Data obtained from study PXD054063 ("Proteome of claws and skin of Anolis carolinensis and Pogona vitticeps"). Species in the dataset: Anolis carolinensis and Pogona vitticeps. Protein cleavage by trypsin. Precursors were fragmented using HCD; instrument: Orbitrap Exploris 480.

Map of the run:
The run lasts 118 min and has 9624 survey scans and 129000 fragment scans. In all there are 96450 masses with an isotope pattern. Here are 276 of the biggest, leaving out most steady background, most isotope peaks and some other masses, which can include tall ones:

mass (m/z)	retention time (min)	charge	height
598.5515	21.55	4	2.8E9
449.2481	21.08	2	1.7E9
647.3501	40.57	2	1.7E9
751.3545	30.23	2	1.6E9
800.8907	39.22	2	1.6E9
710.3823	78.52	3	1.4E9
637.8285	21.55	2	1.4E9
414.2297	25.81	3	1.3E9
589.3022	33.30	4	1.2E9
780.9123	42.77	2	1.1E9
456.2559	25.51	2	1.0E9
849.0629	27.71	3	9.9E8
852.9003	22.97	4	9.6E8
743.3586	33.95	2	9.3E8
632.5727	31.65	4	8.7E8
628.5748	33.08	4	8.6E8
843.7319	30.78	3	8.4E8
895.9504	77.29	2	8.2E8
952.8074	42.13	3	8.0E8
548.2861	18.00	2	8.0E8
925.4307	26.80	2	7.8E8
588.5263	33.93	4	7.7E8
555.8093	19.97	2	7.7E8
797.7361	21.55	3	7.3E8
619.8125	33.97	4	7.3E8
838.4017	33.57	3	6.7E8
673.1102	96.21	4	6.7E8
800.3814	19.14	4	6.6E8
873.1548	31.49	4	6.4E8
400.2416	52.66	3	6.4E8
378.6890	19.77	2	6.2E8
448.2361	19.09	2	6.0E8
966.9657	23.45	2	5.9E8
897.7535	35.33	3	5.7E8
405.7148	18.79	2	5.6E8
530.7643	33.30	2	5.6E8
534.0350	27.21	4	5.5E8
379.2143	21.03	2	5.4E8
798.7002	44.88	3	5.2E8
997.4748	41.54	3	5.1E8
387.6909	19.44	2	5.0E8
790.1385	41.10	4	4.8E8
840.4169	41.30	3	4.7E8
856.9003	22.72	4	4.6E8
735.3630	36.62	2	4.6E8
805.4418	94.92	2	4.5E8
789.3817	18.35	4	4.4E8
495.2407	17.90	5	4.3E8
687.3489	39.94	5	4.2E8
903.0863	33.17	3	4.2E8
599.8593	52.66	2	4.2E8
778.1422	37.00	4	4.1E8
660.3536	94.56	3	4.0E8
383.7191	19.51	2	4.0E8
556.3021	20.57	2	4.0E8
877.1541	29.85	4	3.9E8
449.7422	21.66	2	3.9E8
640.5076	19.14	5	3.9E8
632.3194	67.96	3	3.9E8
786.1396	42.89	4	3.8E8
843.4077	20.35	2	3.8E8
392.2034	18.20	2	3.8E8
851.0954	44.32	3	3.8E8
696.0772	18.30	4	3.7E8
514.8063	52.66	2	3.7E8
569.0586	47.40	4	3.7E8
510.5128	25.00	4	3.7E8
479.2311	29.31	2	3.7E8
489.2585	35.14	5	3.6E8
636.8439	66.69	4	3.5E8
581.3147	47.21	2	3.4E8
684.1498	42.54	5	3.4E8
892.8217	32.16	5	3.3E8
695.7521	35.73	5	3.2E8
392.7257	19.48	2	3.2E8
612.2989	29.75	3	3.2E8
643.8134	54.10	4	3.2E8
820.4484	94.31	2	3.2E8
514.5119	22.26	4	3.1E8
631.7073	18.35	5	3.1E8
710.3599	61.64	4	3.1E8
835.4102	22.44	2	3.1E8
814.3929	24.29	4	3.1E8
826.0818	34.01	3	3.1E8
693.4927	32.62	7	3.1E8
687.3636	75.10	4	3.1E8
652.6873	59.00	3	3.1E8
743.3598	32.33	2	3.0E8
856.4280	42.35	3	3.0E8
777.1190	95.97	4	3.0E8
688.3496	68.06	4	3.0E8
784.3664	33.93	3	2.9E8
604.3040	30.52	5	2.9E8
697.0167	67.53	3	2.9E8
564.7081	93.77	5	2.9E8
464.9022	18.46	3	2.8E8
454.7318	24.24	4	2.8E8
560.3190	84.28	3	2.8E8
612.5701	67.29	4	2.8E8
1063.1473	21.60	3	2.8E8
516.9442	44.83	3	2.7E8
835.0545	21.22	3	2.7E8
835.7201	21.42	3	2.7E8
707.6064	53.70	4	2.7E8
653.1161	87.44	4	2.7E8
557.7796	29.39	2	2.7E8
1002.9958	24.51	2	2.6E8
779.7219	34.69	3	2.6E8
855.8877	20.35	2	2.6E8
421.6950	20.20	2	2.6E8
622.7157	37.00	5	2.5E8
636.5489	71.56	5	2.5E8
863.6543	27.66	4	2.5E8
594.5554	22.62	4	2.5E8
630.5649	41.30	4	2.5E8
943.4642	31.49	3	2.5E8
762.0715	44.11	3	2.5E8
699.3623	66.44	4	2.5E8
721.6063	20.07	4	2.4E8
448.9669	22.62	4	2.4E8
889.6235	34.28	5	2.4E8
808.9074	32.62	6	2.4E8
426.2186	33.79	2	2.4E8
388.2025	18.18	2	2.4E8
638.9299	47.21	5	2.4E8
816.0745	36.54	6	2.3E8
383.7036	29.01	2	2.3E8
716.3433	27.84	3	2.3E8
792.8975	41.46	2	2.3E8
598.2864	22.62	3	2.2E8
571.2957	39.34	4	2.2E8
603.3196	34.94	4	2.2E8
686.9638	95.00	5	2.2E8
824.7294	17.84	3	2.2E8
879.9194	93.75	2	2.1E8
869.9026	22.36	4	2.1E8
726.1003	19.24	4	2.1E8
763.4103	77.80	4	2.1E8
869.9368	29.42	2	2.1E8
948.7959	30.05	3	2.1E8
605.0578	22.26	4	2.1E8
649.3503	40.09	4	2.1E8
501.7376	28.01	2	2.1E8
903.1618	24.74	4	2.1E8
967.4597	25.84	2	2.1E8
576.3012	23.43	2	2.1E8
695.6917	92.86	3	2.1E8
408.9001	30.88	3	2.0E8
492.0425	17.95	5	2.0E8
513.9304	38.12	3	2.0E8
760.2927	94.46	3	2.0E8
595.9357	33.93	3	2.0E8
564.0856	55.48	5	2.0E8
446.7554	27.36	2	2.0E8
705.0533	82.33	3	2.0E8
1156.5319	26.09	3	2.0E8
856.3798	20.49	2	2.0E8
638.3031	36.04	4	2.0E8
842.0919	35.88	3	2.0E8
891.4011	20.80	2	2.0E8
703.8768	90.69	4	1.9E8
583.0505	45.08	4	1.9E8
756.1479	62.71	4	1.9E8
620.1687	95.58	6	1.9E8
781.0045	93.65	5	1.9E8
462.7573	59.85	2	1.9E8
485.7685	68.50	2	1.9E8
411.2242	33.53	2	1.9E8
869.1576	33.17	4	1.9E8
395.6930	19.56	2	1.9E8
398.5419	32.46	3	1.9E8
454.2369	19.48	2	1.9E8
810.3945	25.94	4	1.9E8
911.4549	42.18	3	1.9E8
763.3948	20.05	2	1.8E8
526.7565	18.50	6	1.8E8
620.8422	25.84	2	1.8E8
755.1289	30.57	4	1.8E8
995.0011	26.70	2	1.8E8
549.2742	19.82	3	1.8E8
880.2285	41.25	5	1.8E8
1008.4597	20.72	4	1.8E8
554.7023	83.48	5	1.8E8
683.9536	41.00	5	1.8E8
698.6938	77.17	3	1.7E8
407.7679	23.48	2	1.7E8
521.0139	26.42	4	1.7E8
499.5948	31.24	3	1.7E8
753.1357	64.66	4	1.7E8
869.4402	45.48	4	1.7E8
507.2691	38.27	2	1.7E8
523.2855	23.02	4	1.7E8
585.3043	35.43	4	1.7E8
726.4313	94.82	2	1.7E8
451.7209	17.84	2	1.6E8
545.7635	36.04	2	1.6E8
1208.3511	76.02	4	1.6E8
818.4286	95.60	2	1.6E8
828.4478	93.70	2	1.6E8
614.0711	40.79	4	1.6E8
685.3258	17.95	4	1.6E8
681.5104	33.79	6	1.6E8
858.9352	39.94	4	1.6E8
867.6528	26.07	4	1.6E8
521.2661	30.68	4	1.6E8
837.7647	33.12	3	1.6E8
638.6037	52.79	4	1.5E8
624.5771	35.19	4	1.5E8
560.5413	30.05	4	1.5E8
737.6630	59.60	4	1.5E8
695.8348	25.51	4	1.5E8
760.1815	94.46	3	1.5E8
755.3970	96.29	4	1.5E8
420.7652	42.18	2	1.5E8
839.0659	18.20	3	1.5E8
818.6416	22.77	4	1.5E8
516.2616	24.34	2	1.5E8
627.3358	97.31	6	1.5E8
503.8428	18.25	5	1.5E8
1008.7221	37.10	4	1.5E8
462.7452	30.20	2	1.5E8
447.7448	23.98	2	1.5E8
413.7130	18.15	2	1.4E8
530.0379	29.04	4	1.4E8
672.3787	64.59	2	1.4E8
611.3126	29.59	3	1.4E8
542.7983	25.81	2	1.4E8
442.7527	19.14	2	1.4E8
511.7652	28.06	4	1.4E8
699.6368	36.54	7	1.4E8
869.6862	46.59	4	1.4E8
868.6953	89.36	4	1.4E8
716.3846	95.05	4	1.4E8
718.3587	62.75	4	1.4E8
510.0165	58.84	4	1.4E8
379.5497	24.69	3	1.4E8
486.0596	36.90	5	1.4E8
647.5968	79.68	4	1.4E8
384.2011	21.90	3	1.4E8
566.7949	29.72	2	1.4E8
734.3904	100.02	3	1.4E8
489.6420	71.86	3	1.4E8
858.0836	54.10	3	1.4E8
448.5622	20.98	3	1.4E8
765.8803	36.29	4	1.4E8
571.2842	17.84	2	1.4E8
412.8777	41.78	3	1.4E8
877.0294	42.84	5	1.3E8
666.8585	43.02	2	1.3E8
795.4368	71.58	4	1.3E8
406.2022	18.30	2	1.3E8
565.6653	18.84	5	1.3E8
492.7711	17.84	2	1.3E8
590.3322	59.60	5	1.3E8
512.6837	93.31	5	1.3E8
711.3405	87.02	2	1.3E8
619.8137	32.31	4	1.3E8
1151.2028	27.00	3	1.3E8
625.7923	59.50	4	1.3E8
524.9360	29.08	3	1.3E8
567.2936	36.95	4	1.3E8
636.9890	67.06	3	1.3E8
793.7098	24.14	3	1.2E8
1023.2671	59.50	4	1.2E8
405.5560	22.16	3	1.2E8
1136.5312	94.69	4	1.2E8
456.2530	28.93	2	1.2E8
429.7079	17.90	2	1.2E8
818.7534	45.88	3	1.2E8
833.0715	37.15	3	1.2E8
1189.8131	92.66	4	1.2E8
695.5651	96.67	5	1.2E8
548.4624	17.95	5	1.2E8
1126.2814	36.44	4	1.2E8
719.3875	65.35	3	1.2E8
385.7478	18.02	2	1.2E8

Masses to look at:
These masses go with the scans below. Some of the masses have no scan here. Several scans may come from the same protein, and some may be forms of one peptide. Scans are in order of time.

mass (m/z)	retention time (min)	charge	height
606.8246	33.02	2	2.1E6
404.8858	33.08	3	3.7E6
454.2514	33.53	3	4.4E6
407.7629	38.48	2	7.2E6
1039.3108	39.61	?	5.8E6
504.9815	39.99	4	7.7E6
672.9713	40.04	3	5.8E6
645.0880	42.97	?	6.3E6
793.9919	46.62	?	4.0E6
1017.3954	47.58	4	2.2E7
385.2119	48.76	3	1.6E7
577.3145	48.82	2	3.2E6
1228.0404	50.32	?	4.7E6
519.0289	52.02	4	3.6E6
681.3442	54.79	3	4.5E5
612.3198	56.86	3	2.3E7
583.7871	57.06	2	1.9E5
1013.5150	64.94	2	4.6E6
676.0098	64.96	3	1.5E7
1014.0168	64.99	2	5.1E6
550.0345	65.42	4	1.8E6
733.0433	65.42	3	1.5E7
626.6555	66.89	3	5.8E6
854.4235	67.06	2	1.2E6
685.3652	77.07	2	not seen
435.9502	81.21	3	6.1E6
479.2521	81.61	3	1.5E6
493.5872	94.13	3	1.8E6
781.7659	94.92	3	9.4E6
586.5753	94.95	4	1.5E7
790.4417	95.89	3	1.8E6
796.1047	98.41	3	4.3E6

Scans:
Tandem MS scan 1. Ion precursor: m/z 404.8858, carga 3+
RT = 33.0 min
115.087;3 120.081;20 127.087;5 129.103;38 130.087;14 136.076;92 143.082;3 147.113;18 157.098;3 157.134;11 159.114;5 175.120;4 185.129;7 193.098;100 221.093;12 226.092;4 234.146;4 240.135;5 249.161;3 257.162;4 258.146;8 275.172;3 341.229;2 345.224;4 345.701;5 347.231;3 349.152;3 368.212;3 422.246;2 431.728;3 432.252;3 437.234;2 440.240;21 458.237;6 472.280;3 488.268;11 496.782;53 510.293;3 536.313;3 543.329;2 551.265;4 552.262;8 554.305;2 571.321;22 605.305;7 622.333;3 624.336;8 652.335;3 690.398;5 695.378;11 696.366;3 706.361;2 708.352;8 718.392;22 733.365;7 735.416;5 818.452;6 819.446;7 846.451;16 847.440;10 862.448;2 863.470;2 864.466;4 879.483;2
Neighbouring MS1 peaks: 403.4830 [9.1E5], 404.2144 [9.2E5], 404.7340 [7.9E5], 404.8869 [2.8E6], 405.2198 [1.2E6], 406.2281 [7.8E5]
Best candidate: GYLARTEFQK
Assignment confidence: 0.99
Annotation: 120.081 (imm. F), 129.103 (y1-H2O), 130.087 (y1-NH3), 136.076 (imm. Y), 147.113 (y1), 157.134 (internal-LA-CO), 185.129 (internal-LA), 193.098 (a2), 221.093 (b2), 257.162 (y2-H2O), 258.146 (y2-NH3), 275.172 (y2), 341.229 (internal-LAR), 422.246 (y3), 431.728 (y7-NH3^2), 440.240 (y7^2), 458.237 (internal-ARTE), 488.268 (y8-NH3^2), 496.782 (y8^2), 652.335 (y5), 862.448 (y7-NH3)

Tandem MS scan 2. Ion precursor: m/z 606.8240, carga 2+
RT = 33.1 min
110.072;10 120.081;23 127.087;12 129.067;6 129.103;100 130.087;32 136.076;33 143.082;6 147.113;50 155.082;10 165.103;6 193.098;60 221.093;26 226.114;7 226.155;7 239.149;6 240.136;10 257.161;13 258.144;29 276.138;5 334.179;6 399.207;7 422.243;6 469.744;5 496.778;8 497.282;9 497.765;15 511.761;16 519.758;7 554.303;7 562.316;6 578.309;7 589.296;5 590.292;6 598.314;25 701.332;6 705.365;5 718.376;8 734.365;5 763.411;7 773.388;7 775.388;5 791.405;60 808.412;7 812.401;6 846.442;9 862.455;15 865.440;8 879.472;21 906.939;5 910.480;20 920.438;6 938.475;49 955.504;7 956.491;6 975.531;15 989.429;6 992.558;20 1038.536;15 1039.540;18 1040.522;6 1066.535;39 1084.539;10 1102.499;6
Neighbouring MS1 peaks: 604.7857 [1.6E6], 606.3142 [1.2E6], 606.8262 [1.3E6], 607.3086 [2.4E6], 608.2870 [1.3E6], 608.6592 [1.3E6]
Same neutral mass as scan 1, at another charge and at about the same time. Recurring here: scan 1's b2, y1, y3 and y8^2.
Best candidate: GYLARTEFQK
Assignment confidence: 0.99
Annotation: 120.081 (imm. F), 129.103 (y1-H2O), 130.087 (y1-NH3), 136.076 (imm. Y), 147.113 (y1), 193.098 (a2), 221.093 (b2), 257.161 (y2-H2O), 258.144 (y2-NH3), 276.138 (internal-FQ), 334.179 (b3), 422.243 (y3), 469.744 (b8^2), 496.778 (y8^2), 497.282 (y8^2 isotope), 578.309 (y9^2), 598.314 (precursor-NH3^2), 763.411 (a7), 773.388 (b7-H2O), 791.405 (b7), 862.455 (y7-NH3), 879.472 (y7), 910.480 (a8), 938.475 (b8), 975.531 (y8-NH3), 992.558 (y8), 1038.536 (a9), 1039.540 (a9 isotope), 1066.535 (b9)

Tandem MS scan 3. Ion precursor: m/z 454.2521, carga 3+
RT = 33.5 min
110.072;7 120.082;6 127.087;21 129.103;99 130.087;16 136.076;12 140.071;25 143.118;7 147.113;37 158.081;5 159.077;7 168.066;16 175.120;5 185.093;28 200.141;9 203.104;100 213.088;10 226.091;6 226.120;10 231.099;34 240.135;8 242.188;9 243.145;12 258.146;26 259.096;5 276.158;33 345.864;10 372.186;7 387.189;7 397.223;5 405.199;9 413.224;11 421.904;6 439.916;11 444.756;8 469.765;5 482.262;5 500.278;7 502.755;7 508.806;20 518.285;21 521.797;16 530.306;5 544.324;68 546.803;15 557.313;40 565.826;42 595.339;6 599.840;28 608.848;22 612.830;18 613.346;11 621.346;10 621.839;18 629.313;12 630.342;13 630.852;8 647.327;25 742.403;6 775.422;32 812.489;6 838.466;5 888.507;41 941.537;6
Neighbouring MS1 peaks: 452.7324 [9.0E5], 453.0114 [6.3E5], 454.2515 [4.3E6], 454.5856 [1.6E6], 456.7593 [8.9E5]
Best candidate: TEAK(carb)LKEIEEK
Assignment confidence: 0.90
Annotation: 129.103 (y1-H2O), 130.087 (y1-NH3), 147.113 (y1), 203.104 (y3^2), 213.088 (b2-H2O), 231.099 (b2), 242.188 (internal-LK), 243.145 (internal-AK(carb)), 258.146 (y2-H2O), 259.096 (internal-EE), 276.158 (y2), 387.189 (y3-H2O), 405.199 (y3), 413.224 (b7-H2O^2), 444.756 (y7^2), 469.765 (b8-H2O^2), 500.278 (y4-H2O), 518.285 (y4), 521.797 (y8-NH3^2), 530.306 (y8^2), 557.313 (y9-NH3^2), 565.826 (y9^2), 621.346 (y10-H2O^2), 621.839 (y10-NH3^2), 629.313 (y5-H2O), 630.342 (y10^2), 647.327 (y5), 775.422 (y6), 888.507 (y7)

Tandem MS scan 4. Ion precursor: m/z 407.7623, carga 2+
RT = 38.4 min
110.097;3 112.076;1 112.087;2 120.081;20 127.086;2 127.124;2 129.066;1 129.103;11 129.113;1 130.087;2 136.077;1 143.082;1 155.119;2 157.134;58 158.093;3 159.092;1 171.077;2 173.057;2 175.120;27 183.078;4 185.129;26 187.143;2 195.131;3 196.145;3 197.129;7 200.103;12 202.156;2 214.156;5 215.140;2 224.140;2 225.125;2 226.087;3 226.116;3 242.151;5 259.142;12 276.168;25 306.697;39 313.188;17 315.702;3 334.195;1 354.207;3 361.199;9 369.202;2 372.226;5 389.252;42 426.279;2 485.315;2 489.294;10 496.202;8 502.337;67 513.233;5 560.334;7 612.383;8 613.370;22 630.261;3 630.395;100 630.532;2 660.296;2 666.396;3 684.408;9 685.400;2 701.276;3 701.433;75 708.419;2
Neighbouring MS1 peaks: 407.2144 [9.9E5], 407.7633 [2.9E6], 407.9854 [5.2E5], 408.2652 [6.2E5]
Best candidate: LAQLITR
Assignment confidence: 0.99
Annotation: 112.087 (imm. R-NH3), 129.113 (imm. R), 157.134 (a2), 158.093 (y1-NH3), 175.120 (y1), 185.129 (b2), 187.143 (internal-IT-CO), 197.129 (internal-IT-H2O), 200.103 (internal-AQ), 214.156 (internal-QL-CO), 215.140 (internal-IT), 242.151 (internal-QL), 259.142 (y2-NH3), 276.168 (y2), 306.697 (y5-H2O^2), 313.188 (b3), 315.702 (y5^2), 372.226 (y3-NH3), 389.252 (y3), 485.315 (y4-NH3), 502.337 (y4), 612.383 (y5-H2O), 613.370 (y5-NH3), 630.395 (y5), 684.408 (y6-NH3), 701.433 (y6)

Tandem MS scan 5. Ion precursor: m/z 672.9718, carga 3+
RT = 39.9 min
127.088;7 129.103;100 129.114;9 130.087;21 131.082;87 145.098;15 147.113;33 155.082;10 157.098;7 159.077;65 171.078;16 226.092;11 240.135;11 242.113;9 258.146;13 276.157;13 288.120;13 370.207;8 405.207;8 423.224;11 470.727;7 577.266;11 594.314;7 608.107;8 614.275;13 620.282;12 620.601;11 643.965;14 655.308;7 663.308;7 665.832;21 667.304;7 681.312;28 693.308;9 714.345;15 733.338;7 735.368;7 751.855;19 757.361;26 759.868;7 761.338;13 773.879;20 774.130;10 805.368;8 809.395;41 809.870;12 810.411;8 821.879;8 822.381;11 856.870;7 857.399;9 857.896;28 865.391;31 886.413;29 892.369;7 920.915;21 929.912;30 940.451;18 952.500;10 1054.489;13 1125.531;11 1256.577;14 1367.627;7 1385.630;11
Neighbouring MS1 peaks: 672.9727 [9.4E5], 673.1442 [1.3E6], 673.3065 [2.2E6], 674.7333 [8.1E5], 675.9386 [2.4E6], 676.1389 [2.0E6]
Best candidate: SAESEKEMANMKEEFEK
Assignment confidence: 0.99
Annotation: 129.103 (y1-H2O), 130.087 (y1-NH3), 131.082 (a2), 147.113 (y1), 159.077 (b2), 258.146 (y2-H2O), 276.157 (y2), 288.120 (b3), 405.207 (y6^2), 423.224 (y3), 470.727 (y7^2), 577.266 (y14^3), 614.275 (b6-H2O), 620.282 (y10-NH3^2), 663.308 (y5-H2O), 667.304 (precursor-NH3^3), 681.312 (y5), 693.308 (y11^2), 733.338 (a7), 757.361 (y12^2), 761.338 (b7), 809.395 (y6), 821.879 (y13^2), 822.381 (y13^2 isotope), 856.870 (y14-NH3^2), 865.391 (y14^2), 892.369 (b8), 920.915 (y15-H2O^2), 929.912 (y15^2), 940.451 (y7), 1054.489 (y8), 1125.531 (y9), 1256.577 (y10), 1385.630 (y11)

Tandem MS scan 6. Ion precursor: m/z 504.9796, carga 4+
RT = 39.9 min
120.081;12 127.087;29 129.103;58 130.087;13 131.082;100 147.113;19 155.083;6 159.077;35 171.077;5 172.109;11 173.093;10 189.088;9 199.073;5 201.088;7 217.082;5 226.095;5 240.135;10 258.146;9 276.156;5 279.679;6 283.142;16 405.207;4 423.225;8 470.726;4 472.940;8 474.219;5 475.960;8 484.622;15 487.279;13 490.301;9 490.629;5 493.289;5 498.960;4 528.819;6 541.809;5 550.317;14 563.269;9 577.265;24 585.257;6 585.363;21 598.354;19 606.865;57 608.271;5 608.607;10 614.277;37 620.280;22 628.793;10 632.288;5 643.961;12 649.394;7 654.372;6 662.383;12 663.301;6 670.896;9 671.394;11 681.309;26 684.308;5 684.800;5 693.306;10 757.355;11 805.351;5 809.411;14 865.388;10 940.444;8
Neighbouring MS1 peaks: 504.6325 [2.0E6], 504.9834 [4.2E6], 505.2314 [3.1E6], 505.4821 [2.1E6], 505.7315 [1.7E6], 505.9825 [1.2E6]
The same neutral mass as scan 5, in a different charge state and at about the same time. The peaks in common include scan 5's y6, y6^2, y7, y7^2, y11^2, y12^2, y14^2 and y14^3.
Best candidate: SAESEKEMANMKEEFEK
Assignment confidence: 0.99
Annotation: 120.081 (imm. F), 129.103 (y1-H2O), 130.087 (y1-NH3), 131.082 (a2), 147.113 (y1), 159.077 (b2), 173.093 (internal-AE-CO), 189.088 (internal-ES-CO), 199.073 (internal-ES-H2O), 201.088 (internal-AE), 217.082 (internal-ES), 258.146 (y2-H2O), 276.156 (y2), 405.207 (y6^2), 423.225 (y3), 470.726 (y7^2), 474.219 (internal-ESEK), 563.269 (y9^2), 577.265 (y14^3), 614.277 (b6-H2O), 620.280 (y15^3), 628.793 (y10^2), 632.288 (b6), 643.961 (y16^3), 663.301 (y5-H2O), 681.309 (y5), 684.308 (y11-H2O^2), 684.800 (y11-NH3^2), 693.306 (y11^2), 757.355 (y12^2), 809.411 (y6), 865.388 (y14^2), 940.444 (y7)

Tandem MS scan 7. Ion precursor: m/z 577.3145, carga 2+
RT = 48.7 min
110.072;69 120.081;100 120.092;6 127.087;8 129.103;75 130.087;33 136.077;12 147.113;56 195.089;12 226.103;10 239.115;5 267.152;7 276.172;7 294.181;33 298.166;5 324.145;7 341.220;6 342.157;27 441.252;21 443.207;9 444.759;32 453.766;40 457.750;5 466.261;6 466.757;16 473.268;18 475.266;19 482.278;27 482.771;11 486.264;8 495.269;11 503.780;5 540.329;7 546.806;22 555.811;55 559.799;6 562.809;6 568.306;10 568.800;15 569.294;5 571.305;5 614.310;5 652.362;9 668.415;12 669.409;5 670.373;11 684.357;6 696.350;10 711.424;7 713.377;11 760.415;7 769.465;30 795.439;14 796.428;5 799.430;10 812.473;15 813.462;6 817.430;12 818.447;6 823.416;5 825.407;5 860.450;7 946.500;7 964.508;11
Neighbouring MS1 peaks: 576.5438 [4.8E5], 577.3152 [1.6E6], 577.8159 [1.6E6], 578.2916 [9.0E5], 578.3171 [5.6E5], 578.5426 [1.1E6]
Best candidate: FGHTK(carb)VFFK
Assignment confidence: 0.90
Annotation: 110.072 (imm. H), 120.081 (imm. F), 129.103 (y1-H2O), 130.087 (y1-NH3), 147.113 (y1), 195.089 (internal-GH), 239.115 (internal-HT), 276.172 (y2-H2O), 294.181 (y2), 324.145 (b3-H2O), 342.157 (b3), 441.252 (y3), 443.207 (b4), 466.261 (y7-H2O^2), 466.757 (y7-NH3^2), 475.266 (y7^2), 495.269 (y8-NH3^2), 503.780 (y8^2), 568.306 (precursor-H2O^2), 568.800 (precursor-NH3^2), 614.310 (b5), 696.350 (b6-NH3), 711.424 (y5), 713.377 (b6), 795.439 (y6-NH3), 812.473 (y6), 860.450 (b7)

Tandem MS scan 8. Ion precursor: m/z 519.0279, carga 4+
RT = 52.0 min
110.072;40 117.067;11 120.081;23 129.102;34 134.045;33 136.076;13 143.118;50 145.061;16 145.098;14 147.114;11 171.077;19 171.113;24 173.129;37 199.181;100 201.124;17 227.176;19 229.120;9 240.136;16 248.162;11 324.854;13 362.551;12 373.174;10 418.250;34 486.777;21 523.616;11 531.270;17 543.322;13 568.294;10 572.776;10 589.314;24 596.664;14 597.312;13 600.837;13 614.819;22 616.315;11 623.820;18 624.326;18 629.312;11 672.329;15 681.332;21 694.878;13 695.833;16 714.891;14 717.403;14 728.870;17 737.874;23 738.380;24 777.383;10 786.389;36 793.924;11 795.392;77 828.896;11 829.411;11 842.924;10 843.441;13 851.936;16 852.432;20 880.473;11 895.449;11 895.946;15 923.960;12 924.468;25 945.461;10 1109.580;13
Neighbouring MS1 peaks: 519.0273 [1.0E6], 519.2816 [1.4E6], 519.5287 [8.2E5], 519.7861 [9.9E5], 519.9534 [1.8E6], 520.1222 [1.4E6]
Best candidate: LLGSIDIDHTQYKFGHTK
Assignment confidence: 0.99
Annotation: 110.072 (imm. H), 117.067 (internal-GS-CO), 120.081 (imm. F), 129.102 (y1-H2O), 136.076 (imm. Y), 143.118 (internal-LG-CO), 145.061 (internal-GS), 147.114 (y1), 171.113 (internal-LG), 173.129 (internal-SI-CO), 199.181 (a2), 201.124 (internal-SI), 227.176 (b2), 229.120 (internal-ID), 248.162 (y2), 373.174 (internal-GSID), 568.294 (y14^3), 589.314 (y5), 597.312 (b11^2), 614.819 (y10-H2O^2), 616.315 (y16^3), 623.820 (y10^2), 624.326 (y10^2 isotope), 672.329 (y11-H2O^2), 681.332 (y11^2), 717.403 (y6), 728.870 (y12-H2O^2), 737.874 (y12^2), 738.380 (y12^2 isotope), 786.389 (y13-H2O^2), 795.392 (y13^2), 842.924 (y14-H2O^2), 851.936 (y14^2), 852.432 (y14^2 isotope), 880.473 (y7), 895.449 (y15^2), 895.946 (y15^2 isotope), 923.960 (y16^2), 924.468 (y16^2 isotope), 1109.580 (y9)

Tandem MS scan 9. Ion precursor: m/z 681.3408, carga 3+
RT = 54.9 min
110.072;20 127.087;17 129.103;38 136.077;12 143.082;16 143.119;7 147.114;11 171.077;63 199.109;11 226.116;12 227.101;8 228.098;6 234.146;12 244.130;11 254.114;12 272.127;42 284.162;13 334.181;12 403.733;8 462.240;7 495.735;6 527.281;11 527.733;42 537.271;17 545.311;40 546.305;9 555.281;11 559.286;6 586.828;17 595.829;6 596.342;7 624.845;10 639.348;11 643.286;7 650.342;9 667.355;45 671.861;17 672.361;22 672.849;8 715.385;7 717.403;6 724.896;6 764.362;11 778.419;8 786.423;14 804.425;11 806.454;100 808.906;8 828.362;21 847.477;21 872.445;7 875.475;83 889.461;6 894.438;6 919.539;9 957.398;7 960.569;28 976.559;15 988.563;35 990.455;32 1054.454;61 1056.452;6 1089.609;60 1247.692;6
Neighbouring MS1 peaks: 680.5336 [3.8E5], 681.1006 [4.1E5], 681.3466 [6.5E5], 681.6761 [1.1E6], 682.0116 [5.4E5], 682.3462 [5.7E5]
Best candidate: YRVLNASAIPEGQFM(ox)DSK
Assignment confidence: 0.99
Annotation: 129.103 (y1-H2O), 136.077 (imm. Y), 147.114 (y1), 234.146 (y2), 495.735 (y9-CH4SO^2), 527.733 (y9^2), 643.286 (y5), 717.403 (b6), 764.362 (y7-CH4SO), 786.423 (b7-H2O), 828.362 (y7), 875.475 (b8), 957.398 (y8), 960.569 (a9), 988.563 (b9), 990.455 (y9-CH4SO), 1054.454 (y9)

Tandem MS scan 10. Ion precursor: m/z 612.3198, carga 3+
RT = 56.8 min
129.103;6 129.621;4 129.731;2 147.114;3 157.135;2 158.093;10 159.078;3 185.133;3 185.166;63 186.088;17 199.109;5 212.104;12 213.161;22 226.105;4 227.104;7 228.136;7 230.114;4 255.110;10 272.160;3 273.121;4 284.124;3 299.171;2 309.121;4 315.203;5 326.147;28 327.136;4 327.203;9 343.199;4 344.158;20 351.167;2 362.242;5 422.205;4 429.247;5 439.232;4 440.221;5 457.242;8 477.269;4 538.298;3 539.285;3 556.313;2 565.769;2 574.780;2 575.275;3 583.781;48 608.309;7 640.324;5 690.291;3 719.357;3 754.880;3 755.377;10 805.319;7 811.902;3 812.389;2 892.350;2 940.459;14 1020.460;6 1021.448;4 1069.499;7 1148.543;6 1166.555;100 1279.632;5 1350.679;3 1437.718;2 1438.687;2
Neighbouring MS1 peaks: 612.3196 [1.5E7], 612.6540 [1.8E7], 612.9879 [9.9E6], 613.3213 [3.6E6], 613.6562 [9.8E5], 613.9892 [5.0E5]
Best candidate: VLNASAIPEGQFMDSKK
Assignment confidence: 0.99
Annotation: 129.103 (y1-H2O), 147.114 (y1), 158.093 (internal-NA-CO), 159.078 (internal-AS), 185.166 (a2), 186.088 (internal-NA), 199.109 (internal-PE-CO), 212.104 (internal-ASA-H2O), 213.161 (b2), 227.104 (internal-PE), 228.136 (internal-LN), 230.114 (internal-ASA), 255.110 (internal-NAS-H2O), 272.160 (internal-SAI), 273.121 (internal-NAS), 284.124 (internal-PEG), 299.171 (internal-LNA), 327.203 (b3), 343.199 (internal-ASAI), 344.158 (internal-NASA), 362.242 (y3), 477.269 (y4), 538.298 (b6-H2O), 539.285 (b6-NH3), 556.313 (b6), 574.780 (y10-H2O^2), 575.275 (y10-NH3^2), 583.781 (y10^2), 608.309 (y5), 640.324 (y11^2), 690.291 (internal-PEGQFM), 719.357 (y13^2), 754.880 (y14^2), 755.377 (y6), 811.902 (y15^2), 940.459 (y8), 1069.499 (y9), 1148.543 (y10-H2O), 1166.555 (y10), 1279.632 (y11), 1350.679 (y12), 1437.718 (y13)

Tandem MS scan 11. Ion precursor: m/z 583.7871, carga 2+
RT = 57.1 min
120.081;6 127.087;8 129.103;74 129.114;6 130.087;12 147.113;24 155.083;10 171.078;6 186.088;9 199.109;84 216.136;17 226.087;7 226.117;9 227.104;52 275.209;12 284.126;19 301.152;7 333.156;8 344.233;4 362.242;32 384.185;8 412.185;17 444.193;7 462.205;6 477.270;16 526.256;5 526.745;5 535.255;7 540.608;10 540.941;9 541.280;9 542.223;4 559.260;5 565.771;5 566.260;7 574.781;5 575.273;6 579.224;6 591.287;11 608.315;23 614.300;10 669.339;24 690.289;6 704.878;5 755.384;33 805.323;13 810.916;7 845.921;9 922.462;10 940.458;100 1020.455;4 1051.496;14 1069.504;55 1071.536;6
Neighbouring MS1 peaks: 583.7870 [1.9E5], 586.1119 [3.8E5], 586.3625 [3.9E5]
Relative to scan 10, the neutral mass is about 668.38 Da lighter. Shared peaks include that scan's y1, y3, y4, y5, y6, y8 and y9.
Best candidate: PEGQFMDSKK
Assignment confidence: 0.90
Annotation: 120.081 (imm. F), 129.103 (y1-H2O), 130.087 (y1-NH3), 147.113 (y1), 186.088 (internal-GQ), 199.109 (a2), 216.136 (internal-SK), 227.104 (b2), 275.209 (y2), 284.126 (b3), 333.156 (internal-GQF), 344.233 (y3-H2O), 362.242 (y3), 412.185 (b4), 462.205 (internal-MDSK), 477.270 (y4), 526.256 (y9-H2O^2), 526.745 (y9-NH3^2), 535.255 (y9^2), 542.223 (b5-NH3), 559.260 (b5), 574.781 (precursor-H2O^2), 575.273 (precursor-NH3^2), 591.287 (y5-NH3), 608.315 (y5), 690.289 (b6), 755.384 (y6), 805.323 (b7), 922.462 (y8-H2O), 940.458 (y8), 1020.455 (b9), 1051.496 (y9-H2O), 1069.504 (y9)

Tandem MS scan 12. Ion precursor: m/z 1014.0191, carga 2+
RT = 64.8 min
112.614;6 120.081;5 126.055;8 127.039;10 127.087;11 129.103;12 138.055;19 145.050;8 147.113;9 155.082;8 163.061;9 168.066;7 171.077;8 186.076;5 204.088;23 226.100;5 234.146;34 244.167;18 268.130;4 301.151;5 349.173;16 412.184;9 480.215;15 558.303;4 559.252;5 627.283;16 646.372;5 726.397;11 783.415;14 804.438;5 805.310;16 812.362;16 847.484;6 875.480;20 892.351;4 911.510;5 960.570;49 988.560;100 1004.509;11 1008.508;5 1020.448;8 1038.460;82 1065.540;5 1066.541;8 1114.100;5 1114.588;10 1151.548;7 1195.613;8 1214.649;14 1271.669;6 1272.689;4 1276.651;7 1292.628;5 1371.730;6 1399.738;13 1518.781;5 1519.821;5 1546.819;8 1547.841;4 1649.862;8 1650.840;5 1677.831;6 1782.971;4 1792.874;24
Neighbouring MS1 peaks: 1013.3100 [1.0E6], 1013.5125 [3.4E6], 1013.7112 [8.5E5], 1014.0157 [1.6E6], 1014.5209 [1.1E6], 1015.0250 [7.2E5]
Best candidate: YRVLNASAIPEGQFMDSK selected as M+1
Assignment confidence: 0.99
Annotation: 120.081 (imm. F), 129.103 (y1-H2O), 147.113 (y1), 234.146 (y2), 349.173 (y3), 412.184 (internal-PEGQ), 480.215 (y4), 559.252 (internal-PEGQF), 627.283 (y5), 646.372 (b5), 804.438 (b7), 812.362 (y7), 847.484 (a8), 875.480 (b8), 960.570 (a9), 988.560 (b9), 1004.509 (precursor-H2O^2), 1020.448 (y9-H2O), 1038.460 (y9), 1151.548 (y10), 1214.649 (b11), 1271.669 (b12), 1399.738 (b13), 1546.819 (b14), 1649.862 (a15), 1677.831 (b15), 1792.874 (b16)

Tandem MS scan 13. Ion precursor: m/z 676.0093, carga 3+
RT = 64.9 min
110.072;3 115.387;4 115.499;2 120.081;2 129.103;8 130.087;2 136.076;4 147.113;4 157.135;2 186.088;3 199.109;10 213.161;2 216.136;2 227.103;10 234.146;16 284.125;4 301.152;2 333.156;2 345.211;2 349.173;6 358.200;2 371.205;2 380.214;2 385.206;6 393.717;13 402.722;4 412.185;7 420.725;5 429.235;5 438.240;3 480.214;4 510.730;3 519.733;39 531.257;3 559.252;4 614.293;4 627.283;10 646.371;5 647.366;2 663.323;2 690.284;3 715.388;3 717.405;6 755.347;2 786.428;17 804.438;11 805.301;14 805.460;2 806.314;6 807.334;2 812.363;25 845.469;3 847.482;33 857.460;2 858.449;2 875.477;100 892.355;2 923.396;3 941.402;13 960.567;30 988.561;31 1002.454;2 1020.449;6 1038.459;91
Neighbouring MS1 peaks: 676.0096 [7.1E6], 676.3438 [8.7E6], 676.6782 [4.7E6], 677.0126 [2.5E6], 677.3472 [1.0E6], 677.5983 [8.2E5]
Relative to scan 9, this peptide measures about 15.99 Da lighter. Shared peaks include that scan's b6, b8, b9, y1 and y2. Moved by the same mass, divided by the ion's charge: scan 9's y5 to 627.283, y7 to 812.363, y8 to 941.402, y9 to 1038.459, y9^2 to 519.733.
Best candidate: YRVLNASAIPEGQFMDSK
Assignment confidence: 0.99
Annotation: 120.081 (imm. F), 129.103 (y1-H2O), 130.087 (y1-NH3), 136.076 (imm. Y), 147.113 (y1), 186.088 (internal-NA), 199.109 (internal-PE-CO), 213.161 (internal-VL), 216.136 (y2-H2O), 227.103 (internal-PE), 234.146 (y2), 284.125 (internal-PEG), 333.156 (internal-GQF), 349.173 (y3), 393.717 (b7-H2O^2), 402.722 (b7^2), 412.185 (internal-PEGQ), 429.235 (b8-H2O^2), 438.240 (b8^2), 480.214 (y4), 510.730 (y9-H2O^2), 519.733 (y9^2), 559.252 (internal-PEGQF), 627.283 (y5), 646.371 (b5), 717.405 (b6), 755.347 (y6), 786.428 (b7-H2O), 804.438 (b7), 812.363 (y7), 847.482 (a8), 857.460 (b8-H2O), 858.449 (b8-NH3), 875.477 (b8), 923.396 (y8-H2O), 941.402 (y8), 960.567 (a9), 988.561 (b9), 1020.449 (y9-H2O), 1038.459 (y9)

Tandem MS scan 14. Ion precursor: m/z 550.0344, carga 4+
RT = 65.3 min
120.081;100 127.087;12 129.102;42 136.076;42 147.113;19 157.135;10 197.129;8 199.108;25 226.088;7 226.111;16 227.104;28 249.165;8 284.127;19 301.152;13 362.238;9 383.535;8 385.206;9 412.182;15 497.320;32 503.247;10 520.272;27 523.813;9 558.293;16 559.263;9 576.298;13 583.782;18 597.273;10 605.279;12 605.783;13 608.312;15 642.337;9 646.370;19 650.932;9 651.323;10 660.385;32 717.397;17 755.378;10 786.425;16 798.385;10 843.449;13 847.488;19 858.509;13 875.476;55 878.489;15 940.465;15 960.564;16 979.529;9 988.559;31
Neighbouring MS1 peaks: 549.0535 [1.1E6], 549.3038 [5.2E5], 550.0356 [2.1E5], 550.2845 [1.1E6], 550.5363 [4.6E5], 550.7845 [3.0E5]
Against scan 13, the neutral mass is about 171.10 Da heavier. Shared peaks include scan 13's b5, b6, b8, b9 and y1. Moved by the same mass, divided by the ion's charge: scan 13's y3 to 520.272 (y4 here), y4 to 651.323 (y5 here), y5 to 798.385 (y6 here), y9^2 to 605.279 (y10^2 here).
Best candidate: YRVLNASAIPEGQFMDSK(carb)K
Assignment confidence: 0.85
Annotation: 120.081 (imm. F), 129.102 (y1-H2O), 136.076 (imm. Y), 147.113 (y1), 199.108 (internal-PE-CO), 227.104 (internal-PE), 284.127 (internal-PEG), 412.182 (internal-PEGQ), 503.247 (y4-NH3), 520.272 (y4), 605.279 (y10^2), 605.783 (y10^2 isotope), 646.370 (b5), 651.323 (y5), 717.397 (b6), 786.425 (b7-H2O), 798.385 (y6), 875.476 (b8), 940.465 (b17^2), 960.564 (a9), 988.559 (b9)

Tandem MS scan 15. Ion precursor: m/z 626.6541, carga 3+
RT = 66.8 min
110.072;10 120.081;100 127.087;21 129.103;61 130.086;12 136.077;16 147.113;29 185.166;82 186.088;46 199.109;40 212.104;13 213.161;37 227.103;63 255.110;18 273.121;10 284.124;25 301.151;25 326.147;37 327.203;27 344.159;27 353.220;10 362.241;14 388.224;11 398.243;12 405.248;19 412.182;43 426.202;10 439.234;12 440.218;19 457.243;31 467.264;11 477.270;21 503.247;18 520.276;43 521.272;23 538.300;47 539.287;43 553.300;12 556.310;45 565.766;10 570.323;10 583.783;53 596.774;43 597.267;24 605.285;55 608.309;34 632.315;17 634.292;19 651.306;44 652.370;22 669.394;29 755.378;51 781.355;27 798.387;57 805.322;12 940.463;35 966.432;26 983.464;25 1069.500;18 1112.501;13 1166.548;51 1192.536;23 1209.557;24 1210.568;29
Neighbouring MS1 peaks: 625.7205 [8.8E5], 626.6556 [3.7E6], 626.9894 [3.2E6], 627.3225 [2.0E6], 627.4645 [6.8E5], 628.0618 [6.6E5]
Relative to scan 10, the neutral mass is about 43.00 Da heavier. The peaks in common include that scan's b2, b3, b6 and y1. Moved by the same mass: that scan's y3 to 405.248, y4 to 520.276, y5 to 651.306, y6 to 798.387, y8 to 983.464.
Best candidate: VLNASAIPEGQFMDSK(carb)K
Assignment confidence: 0.90
Annotation: 120.081 (imm. F), 129.103 (y1-H2O), 130.086 (y1-NH3), 147.113 (y1), 185.166 (a2), 186.088 (internal-NA), 199.109 (internal-PE-CO), 213.161 (b2), 227.103 (internal-PE), 255.110 (internal-NAS-H2O), 273.121 (internal-NAS), 284.124 (internal-PEG), 327.203 (b3), 344.159 (internal-NASA), 388.224 (y3-NH3), 398.243 (b4), 405.248 (y3), 412.182 (internal-PEGQ), 467.264 (b5-H2O), 503.247 (y4-NH3), 520.276 (y4), 538.300 (b6-H2O), 539.287 (b6-NH3), 556.310 (b6), 596.774 (y10-NH3^2), 605.285 (y10^2), 634.292 (y5-NH3), 651.306 (y5), 652.370 (b7-NH3), 669.394 (b7), 781.355 (y6-NH3), 798.387 (y6), 966.432 (y8-NH3), 983.464 (y8), 1112.501 (y9), 1192.536 (y10-NH3), 1209.557 (y10), 1210.568 (y10 isotope)

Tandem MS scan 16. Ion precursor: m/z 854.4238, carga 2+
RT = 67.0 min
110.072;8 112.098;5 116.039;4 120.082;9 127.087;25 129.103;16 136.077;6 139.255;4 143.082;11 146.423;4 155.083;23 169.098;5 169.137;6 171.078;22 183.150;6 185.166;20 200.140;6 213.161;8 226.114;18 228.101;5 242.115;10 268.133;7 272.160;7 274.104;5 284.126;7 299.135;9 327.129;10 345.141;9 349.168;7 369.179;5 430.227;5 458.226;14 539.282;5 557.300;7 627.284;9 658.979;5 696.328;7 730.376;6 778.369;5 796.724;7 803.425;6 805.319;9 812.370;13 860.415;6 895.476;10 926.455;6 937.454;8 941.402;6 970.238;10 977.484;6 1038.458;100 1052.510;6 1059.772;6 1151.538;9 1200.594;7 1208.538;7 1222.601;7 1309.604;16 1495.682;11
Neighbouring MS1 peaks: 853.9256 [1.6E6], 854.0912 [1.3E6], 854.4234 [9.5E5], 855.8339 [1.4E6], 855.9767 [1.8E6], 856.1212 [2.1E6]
Compared with scan 13, this peptide measures about 318.17 Da lighter. Recurring here: scan 13's y3, y5, y7, y8 and y9. Shifted by that mass: scan 13's b8 to 557.300 (b6 here).
Best candidate: VLN(deam)ASAIPEGQFMDSK
Assignment confidence: 0.90
Annotation: 120.082 (imm. F), 129.103 (y1-H2O), 185.166 (a2), 213.161 (b2), 272.160 (internal-SAI), 274.104 (internal-N(deam)AS), 284.126 (internal-PEG), 345.141 (internal-N(deam)ASA), 349.168 (y3), 539.282 (b6-H2O), 557.300 (b6), 627.284 (y5), 812.370 (y7), 941.402 (y8), 1038.458 (y9), 1151.538 (y10), 1222.601 (y11), 1309.604 (y12), 1495.682 (y14)

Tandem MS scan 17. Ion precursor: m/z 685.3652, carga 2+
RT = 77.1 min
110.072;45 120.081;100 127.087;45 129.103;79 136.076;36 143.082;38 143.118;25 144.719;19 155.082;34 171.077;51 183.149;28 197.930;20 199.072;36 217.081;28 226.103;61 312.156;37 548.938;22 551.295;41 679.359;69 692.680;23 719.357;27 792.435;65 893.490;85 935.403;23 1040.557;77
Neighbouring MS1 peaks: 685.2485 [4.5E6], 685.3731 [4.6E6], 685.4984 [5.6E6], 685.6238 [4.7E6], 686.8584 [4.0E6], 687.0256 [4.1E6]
Best candidate: ESIFTIQYNVR
Assignment confidence: 0.99
Annotation: 120.081 (imm. F), 136.076 (imm. Y), 199.072 (b2-H2O), 217.081 (b2), 312.156 (b3-H2O), 551.295 (y4), 679.359 (y5), 792.435 (y6), 893.490 (y7), 1040.557 (y8)

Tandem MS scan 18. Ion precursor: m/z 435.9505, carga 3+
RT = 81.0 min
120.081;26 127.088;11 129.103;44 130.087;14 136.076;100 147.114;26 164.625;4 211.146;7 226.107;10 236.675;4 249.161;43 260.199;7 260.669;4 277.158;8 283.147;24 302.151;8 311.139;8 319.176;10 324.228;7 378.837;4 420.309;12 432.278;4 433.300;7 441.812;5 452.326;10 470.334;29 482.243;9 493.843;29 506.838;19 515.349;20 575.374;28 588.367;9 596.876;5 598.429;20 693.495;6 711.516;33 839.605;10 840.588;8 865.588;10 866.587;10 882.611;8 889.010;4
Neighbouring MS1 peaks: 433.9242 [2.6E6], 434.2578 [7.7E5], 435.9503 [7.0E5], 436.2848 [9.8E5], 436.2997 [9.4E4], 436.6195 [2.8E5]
Best candidate: LYFK(carb)IKPLLK
Assignment confidence: 0.75
Runners-up: (carb)-LYFKIKPLLK (prob. 0.15)
Positional isomers that this scan does not fully resolve.
Annotation, taking the likeliest candidate: 120.081 (imm. F), 129.103 (y1-H2O), 130.087 (y1-NH3), 136.076 (imm. Y), 147.114 (y1), 211.146 (internal-PL), 249.161 (a2), 260.199 (y2), 277.158 (b2), 283.147 (internal-YF-CO), 311.139 (internal-YF), 319.176 (internal-FK(carb)), 324.228 (internal-PLL), 433.300 (y7-NH3^2), 441.812 (y7^2), 452.326 (y4-H2O), 470.334 (y4), 482.243 (internal-YFK(carb)), 506.838 (y8-NH3^2), 515.349 (y8^2), 588.367 (y9-NH3^2), 596.876 (y9^2), 598.429 (y5), 711.516 (y6), 865.588 (y7-NH3), 866.587 (y7-NH3 isotope), 882.611 (y7)

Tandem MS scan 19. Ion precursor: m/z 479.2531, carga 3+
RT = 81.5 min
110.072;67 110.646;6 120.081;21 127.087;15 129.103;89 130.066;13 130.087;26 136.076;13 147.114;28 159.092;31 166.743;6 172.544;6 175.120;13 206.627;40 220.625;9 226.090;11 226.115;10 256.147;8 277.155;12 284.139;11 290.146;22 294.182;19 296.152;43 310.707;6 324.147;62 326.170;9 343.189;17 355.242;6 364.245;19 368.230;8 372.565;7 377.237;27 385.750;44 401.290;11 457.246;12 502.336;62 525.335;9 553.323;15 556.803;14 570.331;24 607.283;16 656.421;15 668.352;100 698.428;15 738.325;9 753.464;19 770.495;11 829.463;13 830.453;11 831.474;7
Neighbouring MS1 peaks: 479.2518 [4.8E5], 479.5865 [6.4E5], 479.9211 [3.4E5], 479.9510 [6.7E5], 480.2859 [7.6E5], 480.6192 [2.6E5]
Best candidate: HWPWMKLYFK
Assignment confidence: 0.99
Annotation: 110.072 (imm. H), 120.081 (imm. F), 129.103 (y1-H2O), 130.087 (y1-NH3), 136.076 (imm. Y), 147.114 (y1), 159.092 (imm. W), 277.155 (y2-NH3), 294.182 (y2), 296.152 (a2), 324.147 (b2), 457.246 (y3), 556.803 (y8^2), 570.331 (y4), 607.283 (b4), 698.428 (y5), 738.325 (b5), 829.463 (y6)

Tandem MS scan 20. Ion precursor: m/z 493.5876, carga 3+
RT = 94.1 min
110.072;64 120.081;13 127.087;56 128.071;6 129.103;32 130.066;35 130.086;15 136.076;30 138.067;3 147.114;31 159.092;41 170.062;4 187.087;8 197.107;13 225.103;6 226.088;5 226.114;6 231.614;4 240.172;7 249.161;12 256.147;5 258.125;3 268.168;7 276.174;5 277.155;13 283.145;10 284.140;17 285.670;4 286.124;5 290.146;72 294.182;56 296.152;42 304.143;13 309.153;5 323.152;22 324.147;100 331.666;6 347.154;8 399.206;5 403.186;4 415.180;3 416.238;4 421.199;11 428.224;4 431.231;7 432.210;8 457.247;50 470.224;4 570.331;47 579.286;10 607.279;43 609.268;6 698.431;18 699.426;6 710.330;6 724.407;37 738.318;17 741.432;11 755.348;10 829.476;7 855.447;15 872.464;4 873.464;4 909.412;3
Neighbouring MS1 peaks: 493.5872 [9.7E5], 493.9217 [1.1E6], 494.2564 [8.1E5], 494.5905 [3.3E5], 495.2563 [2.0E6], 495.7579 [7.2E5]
Against scan 19, this peptide measures about 43.00 Da heavier. Recurring here: that scan's b2, b4, b5, y1, y2, y3 and y4. Shifted by that mass: that scan's y5 to 741.432, y6 to 872.464.
Best candidate: HWPWMK(carb)LYFK
Assignment confidence: 0.90
Annotation: 110.072 (imm. H), 120.081 (imm. F), 129.103 (y1-H2O), 130.086 (y1-NH3), 136.076 (imm. Y), 147.114 (y1), 159.092 (imm. W), 256.147 (internal-WP-CO), 276.174 (y2-H2O), 277.155 (y2-NH3), 284.140 (internal-WP), 285.670 (y4^2), 294.182 (y2), 296.152 (a2), 304.143 (b4^2), 324.147 (b2), 403.186 (b3-H2O), 415.180 (internal-PWM), 421.199 (b3), 428.224 (y6-NH3^2), 457.247 (y3), 470.224 (internal-WPW), 570.331 (y4), 579.286 (a4), 607.279 (b4), 710.330 (a5), 724.407 (y5-NH3), 738.318 (b5), 741.432 (y5), 855.447 (y6-NH3), 872.464 (y6), 873.464 (y6 isotope)

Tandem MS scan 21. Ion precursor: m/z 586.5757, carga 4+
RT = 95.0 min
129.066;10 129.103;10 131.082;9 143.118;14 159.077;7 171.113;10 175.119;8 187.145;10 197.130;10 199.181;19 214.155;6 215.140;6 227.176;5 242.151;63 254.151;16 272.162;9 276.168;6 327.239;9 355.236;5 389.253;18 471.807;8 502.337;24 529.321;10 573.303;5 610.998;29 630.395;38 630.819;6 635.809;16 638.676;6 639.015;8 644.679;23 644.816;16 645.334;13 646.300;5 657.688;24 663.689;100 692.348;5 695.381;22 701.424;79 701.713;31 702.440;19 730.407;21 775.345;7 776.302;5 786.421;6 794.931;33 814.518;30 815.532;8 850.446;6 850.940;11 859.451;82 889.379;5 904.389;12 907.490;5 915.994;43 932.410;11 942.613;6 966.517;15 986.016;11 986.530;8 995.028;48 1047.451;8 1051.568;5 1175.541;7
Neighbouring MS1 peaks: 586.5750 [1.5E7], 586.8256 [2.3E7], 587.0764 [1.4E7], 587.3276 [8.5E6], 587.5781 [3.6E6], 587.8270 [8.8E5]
Relative to scan 4, this peptide measures about 1528.76 Da heavier. The peaks in common include that scan's y1, y2, y3, y4 and y5.
Best candidate: AGLLGTLEEMRDDKLAQLITR
Assignment confidence: 0.99
Annotation: 129.066 (b2), 131.082 (internal-GT-CO), 143.118 (internal-GL-CO), 159.077 (internal-GT), 171.113 (internal-GL), 175.119 (y1), 187.145 (internal-TL-CO), 197.130 (internal-TL-H2O), 199.181 (internal-LL-CO), 214.155 (a3), 215.140 (internal-TL), 227.176 (internal-LL), 242.151 (b3), 254.151 (internal-LGT-H2O), 272.162 (internal-LGT), 276.168 (y2), 327.239 (a4), 355.236 (b4), 389.253 (y3), 471.807 (y8^2), 502.337 (y4), 529.321 (y9^2), 573.303 (y14^3), 610.998 (y15^3), 630.395 (y5), 644.679 (y16^3), 663.689 (y17^3), 730.407 (y12^2), 786.421 (y13-NH3^2), 794.931 (y13^2), 814.518 (y7), 850.446 (y14-H2O^2), 850.940 (y14-NH3^2), 859.451 (y14^2), 915.994 (y15^2), 942.613 (y8), 966.517 (y16^2), 986.016 (y17-H2O^2), 995.028 (y17^2), 1051.568 (y18^2)

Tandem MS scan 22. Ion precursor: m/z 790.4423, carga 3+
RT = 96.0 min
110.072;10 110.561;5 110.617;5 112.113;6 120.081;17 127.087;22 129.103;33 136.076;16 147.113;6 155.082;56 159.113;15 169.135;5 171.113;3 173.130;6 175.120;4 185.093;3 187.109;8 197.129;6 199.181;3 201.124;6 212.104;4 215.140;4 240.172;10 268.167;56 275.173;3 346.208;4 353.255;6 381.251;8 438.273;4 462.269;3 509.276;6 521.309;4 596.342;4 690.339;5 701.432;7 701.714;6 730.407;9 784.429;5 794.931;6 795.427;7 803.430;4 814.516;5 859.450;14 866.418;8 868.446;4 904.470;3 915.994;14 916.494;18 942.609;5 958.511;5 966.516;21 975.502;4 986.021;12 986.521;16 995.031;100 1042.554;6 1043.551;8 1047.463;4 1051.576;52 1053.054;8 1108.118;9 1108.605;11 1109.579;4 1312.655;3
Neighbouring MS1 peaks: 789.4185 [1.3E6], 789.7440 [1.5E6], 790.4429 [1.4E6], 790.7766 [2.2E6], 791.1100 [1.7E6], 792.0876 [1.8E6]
Compared with scan 21, the neutral mass is about 26.03 Da heavier. Recurring here: scan 21's y8, y12^2, y13^2, y14^2, y15^2, y16^2, y17^2 and y18^2.
Best candidate: (+26)-AGLLGTLEEMRDDKLAQLITR
Assignment confidence: 0.85
Annotation: 127.087 (a2), 155.082 (b2), 171.113 (internal-GL), 175.120 (y1), 197.129 (internal-TL-H2O), 215.140 (internal-TL), 240.172 (a3), 268.167 (b3), 353.255 (a4), 381.251 (b4), 438.273 (b5), 521.309 (b6-H2O), 701.432 (y6), 730.407 (y12^2), 784.429 (precursor-H2O^3), 794.931 (y13^2), 795.427 (y13^2 isotope), 814.516 (y7), 859.450 (y14^2), 915.994 (y15^2), 916.494 (y15^2 isotope), 942.609 (y8), 966.516 (y16^2), 986.021 (y17-H2O^2), 986.521 (y17-NH3^2), 995.031 (y17^2), 1042.554 (y18-H2O^2), 1051.576 (y18^2), 1108.118 (y19^2), 1312.655 (b12)

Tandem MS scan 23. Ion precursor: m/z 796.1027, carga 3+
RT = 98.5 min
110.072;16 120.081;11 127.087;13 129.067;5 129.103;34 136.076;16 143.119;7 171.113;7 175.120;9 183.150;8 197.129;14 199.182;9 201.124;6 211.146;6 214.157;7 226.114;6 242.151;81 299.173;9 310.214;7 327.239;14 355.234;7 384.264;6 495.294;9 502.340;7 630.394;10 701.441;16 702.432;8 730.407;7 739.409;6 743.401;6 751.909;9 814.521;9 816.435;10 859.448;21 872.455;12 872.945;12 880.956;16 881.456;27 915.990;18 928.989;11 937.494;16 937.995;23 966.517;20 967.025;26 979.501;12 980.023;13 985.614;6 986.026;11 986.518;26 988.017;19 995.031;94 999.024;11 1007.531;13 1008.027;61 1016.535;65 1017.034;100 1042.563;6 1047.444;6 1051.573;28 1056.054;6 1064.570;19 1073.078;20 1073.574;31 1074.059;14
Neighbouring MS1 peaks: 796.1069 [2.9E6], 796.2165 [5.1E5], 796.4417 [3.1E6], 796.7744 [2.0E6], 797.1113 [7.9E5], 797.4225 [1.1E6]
Against scan 21, this peptide measures about 43.01 Da heavier. Recurring here: that scan's b2, b3, b4, y1, y4, y5 and y7. Shifted by that mass, divided by the ion's charge: that scan's y8 to 985.614, y12^2 to 751.909, y13^2 to 816.435, y14^2 to 880.956, y15^2 to 937.494.
Best candidate: AGLLGTLEEMRDDK(carb)LAQLITR
Assignment confidence: 0.90
Annotation: 129.067 (b2), 175.120 (y1), 214.157 (a3), 242.151 (b3), 327.239 (a4), 355.234 (b4), 495.294 (b6-H2O), 502.340 (y4), 630.394 (y5), 701.441 (y6), 743.401 (y12-NH3^2), 751.909 (y12^2), 814.521 (y7), 816.435 (y13^2), 872.455 (y14-NH3^2), 880.956 (y14^2), 881.456 (y14^2 isotope), 928.989 (y15-NH3^2), 937.494 (y15^2), 937.995 (y15^2 isotope), 979.501 (y16-NH3^2), 985.614 (y8), 988.017 (y16^2), 1007.531 (y17-H2O^2), 1008.027 (y17-NH3^2), 1016.535 (y17^2), 1017.034 (y17^2 isotope), 1056.054 (b19^2), 1064.570 (y18-NH3^2), 1073.078 (y18^2), 1073.574 (y18^2 isotope)

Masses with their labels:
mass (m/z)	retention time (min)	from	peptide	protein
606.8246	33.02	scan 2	GYLARTEFQK	Myosin-4-like (A0ABM5FMB9)
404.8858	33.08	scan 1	GYLARTEFQK	Myosin-4-like (A0ABM5FMB9)
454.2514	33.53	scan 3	TEAK(carb)LKEIEEK	Myosin-4-like (A0ABM5FMB9)
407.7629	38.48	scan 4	LAQLITR	Myosin-4-like (A0ABM5FMB9)
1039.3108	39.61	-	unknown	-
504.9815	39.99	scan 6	SAESEKEMANMKEEFEK	Myosin-4-like (A0ABM5FMB9)
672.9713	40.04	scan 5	SAESEKEMANMKEEFEK	Myosin-4-like (A0ABM5FMB9)
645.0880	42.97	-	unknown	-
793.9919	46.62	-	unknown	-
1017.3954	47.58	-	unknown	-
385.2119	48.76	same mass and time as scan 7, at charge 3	FGHTK(carb)VFFK	Myosin-4-like (A0ABM5FMB9)
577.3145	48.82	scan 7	FGHTK(carb)VFFK	Myosin-4-like (A0ABM5FMB9)
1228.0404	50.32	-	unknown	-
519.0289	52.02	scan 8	LLGSIDIDHTQYKFGHTK	Myosin-4-like (A0ABM5FMB9)
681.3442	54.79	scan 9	YRVLNASAIPEGQFM(ox)DSK	Myosin-4-like (A0ABM5FMB9)
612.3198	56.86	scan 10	VLNASAIPEGQFMDSKK	Myosin-4-like (A0ABM5FMB9)
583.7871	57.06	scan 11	PEGQFMDSKK	Myosin-4-like (A0ABM5FMB9)
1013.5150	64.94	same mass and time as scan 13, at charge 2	YRVLNASAIPEGQFMDSK	Myosin-4-like (A0ABM5FMB9)
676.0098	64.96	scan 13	YRVLNASAIPEGQFMDSK	Myosin-4-like (A0ABM5FMB9)
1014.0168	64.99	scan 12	YRVLNASAIPEGQFMDSK selected as M+1	Myosin-4-like (A0ABM5FMB9)
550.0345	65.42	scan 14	YRVLNASAIPEGQFMDSK(carb)K	Myosin-4-like (A0ABM5FMB9)
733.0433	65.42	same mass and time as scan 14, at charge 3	YRVLNASAIPEGQFMDSK(carb)K	Myosin-4-like (A0ABM5FMB9)
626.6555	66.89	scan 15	VLNASAIPEGQFMDSK(carb)K	Myosin-4-like (A0ABM5FMB9)
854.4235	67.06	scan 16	VLN(deam)ASAIPEGQFMDSK	Myosin-4-like (A0ABM5FMB9)
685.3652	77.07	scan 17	ESIFTIQYNVR	Myosin-4-like (A0ABM5FMB9)
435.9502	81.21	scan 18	LYFK(carb)IKPLLK (site uncertain)	Myosin-4-like (A0ABM5FMB9)
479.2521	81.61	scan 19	HWPWMKLYFK	Myosin-4-like (A0ABM5FMB9)
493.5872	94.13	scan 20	HWPWMK(carb)LYFK	Myosin-4-like (A0ABM5FMB9)
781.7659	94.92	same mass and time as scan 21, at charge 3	AGLLGTLEEMRDDKLAQLITR	Myosin-4-like (A0ABM5FMB9)
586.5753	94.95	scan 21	AGLLGTLEEMRDDKLAQLITR	Myosin-4-like (A0ABM5FMB9)
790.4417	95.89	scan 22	(+26)-AGLLGTLEEMRDDKLAQLITR	Myosin-4-like (A0ABM5FMB9)
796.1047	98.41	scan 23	AGLLGTLEEMRDDK(carb)LAQLITR	Myosin-4-like (A0ABM5FMB9)

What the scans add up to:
- Scans 1, 2, 3, 4, 5, 6, 7, 8, 9, 10, 11, 12, 13, 14, 15, 16, 17, 18, 19, 20, 21, 22 and 23: 15 peptides of Myosin-4-like (LOC110075058, A0ABM5FMB9). These scans cover residues 723-741, 746-788, 795-804, 810-820, 827-859 and 867-877 of its 1936 residues.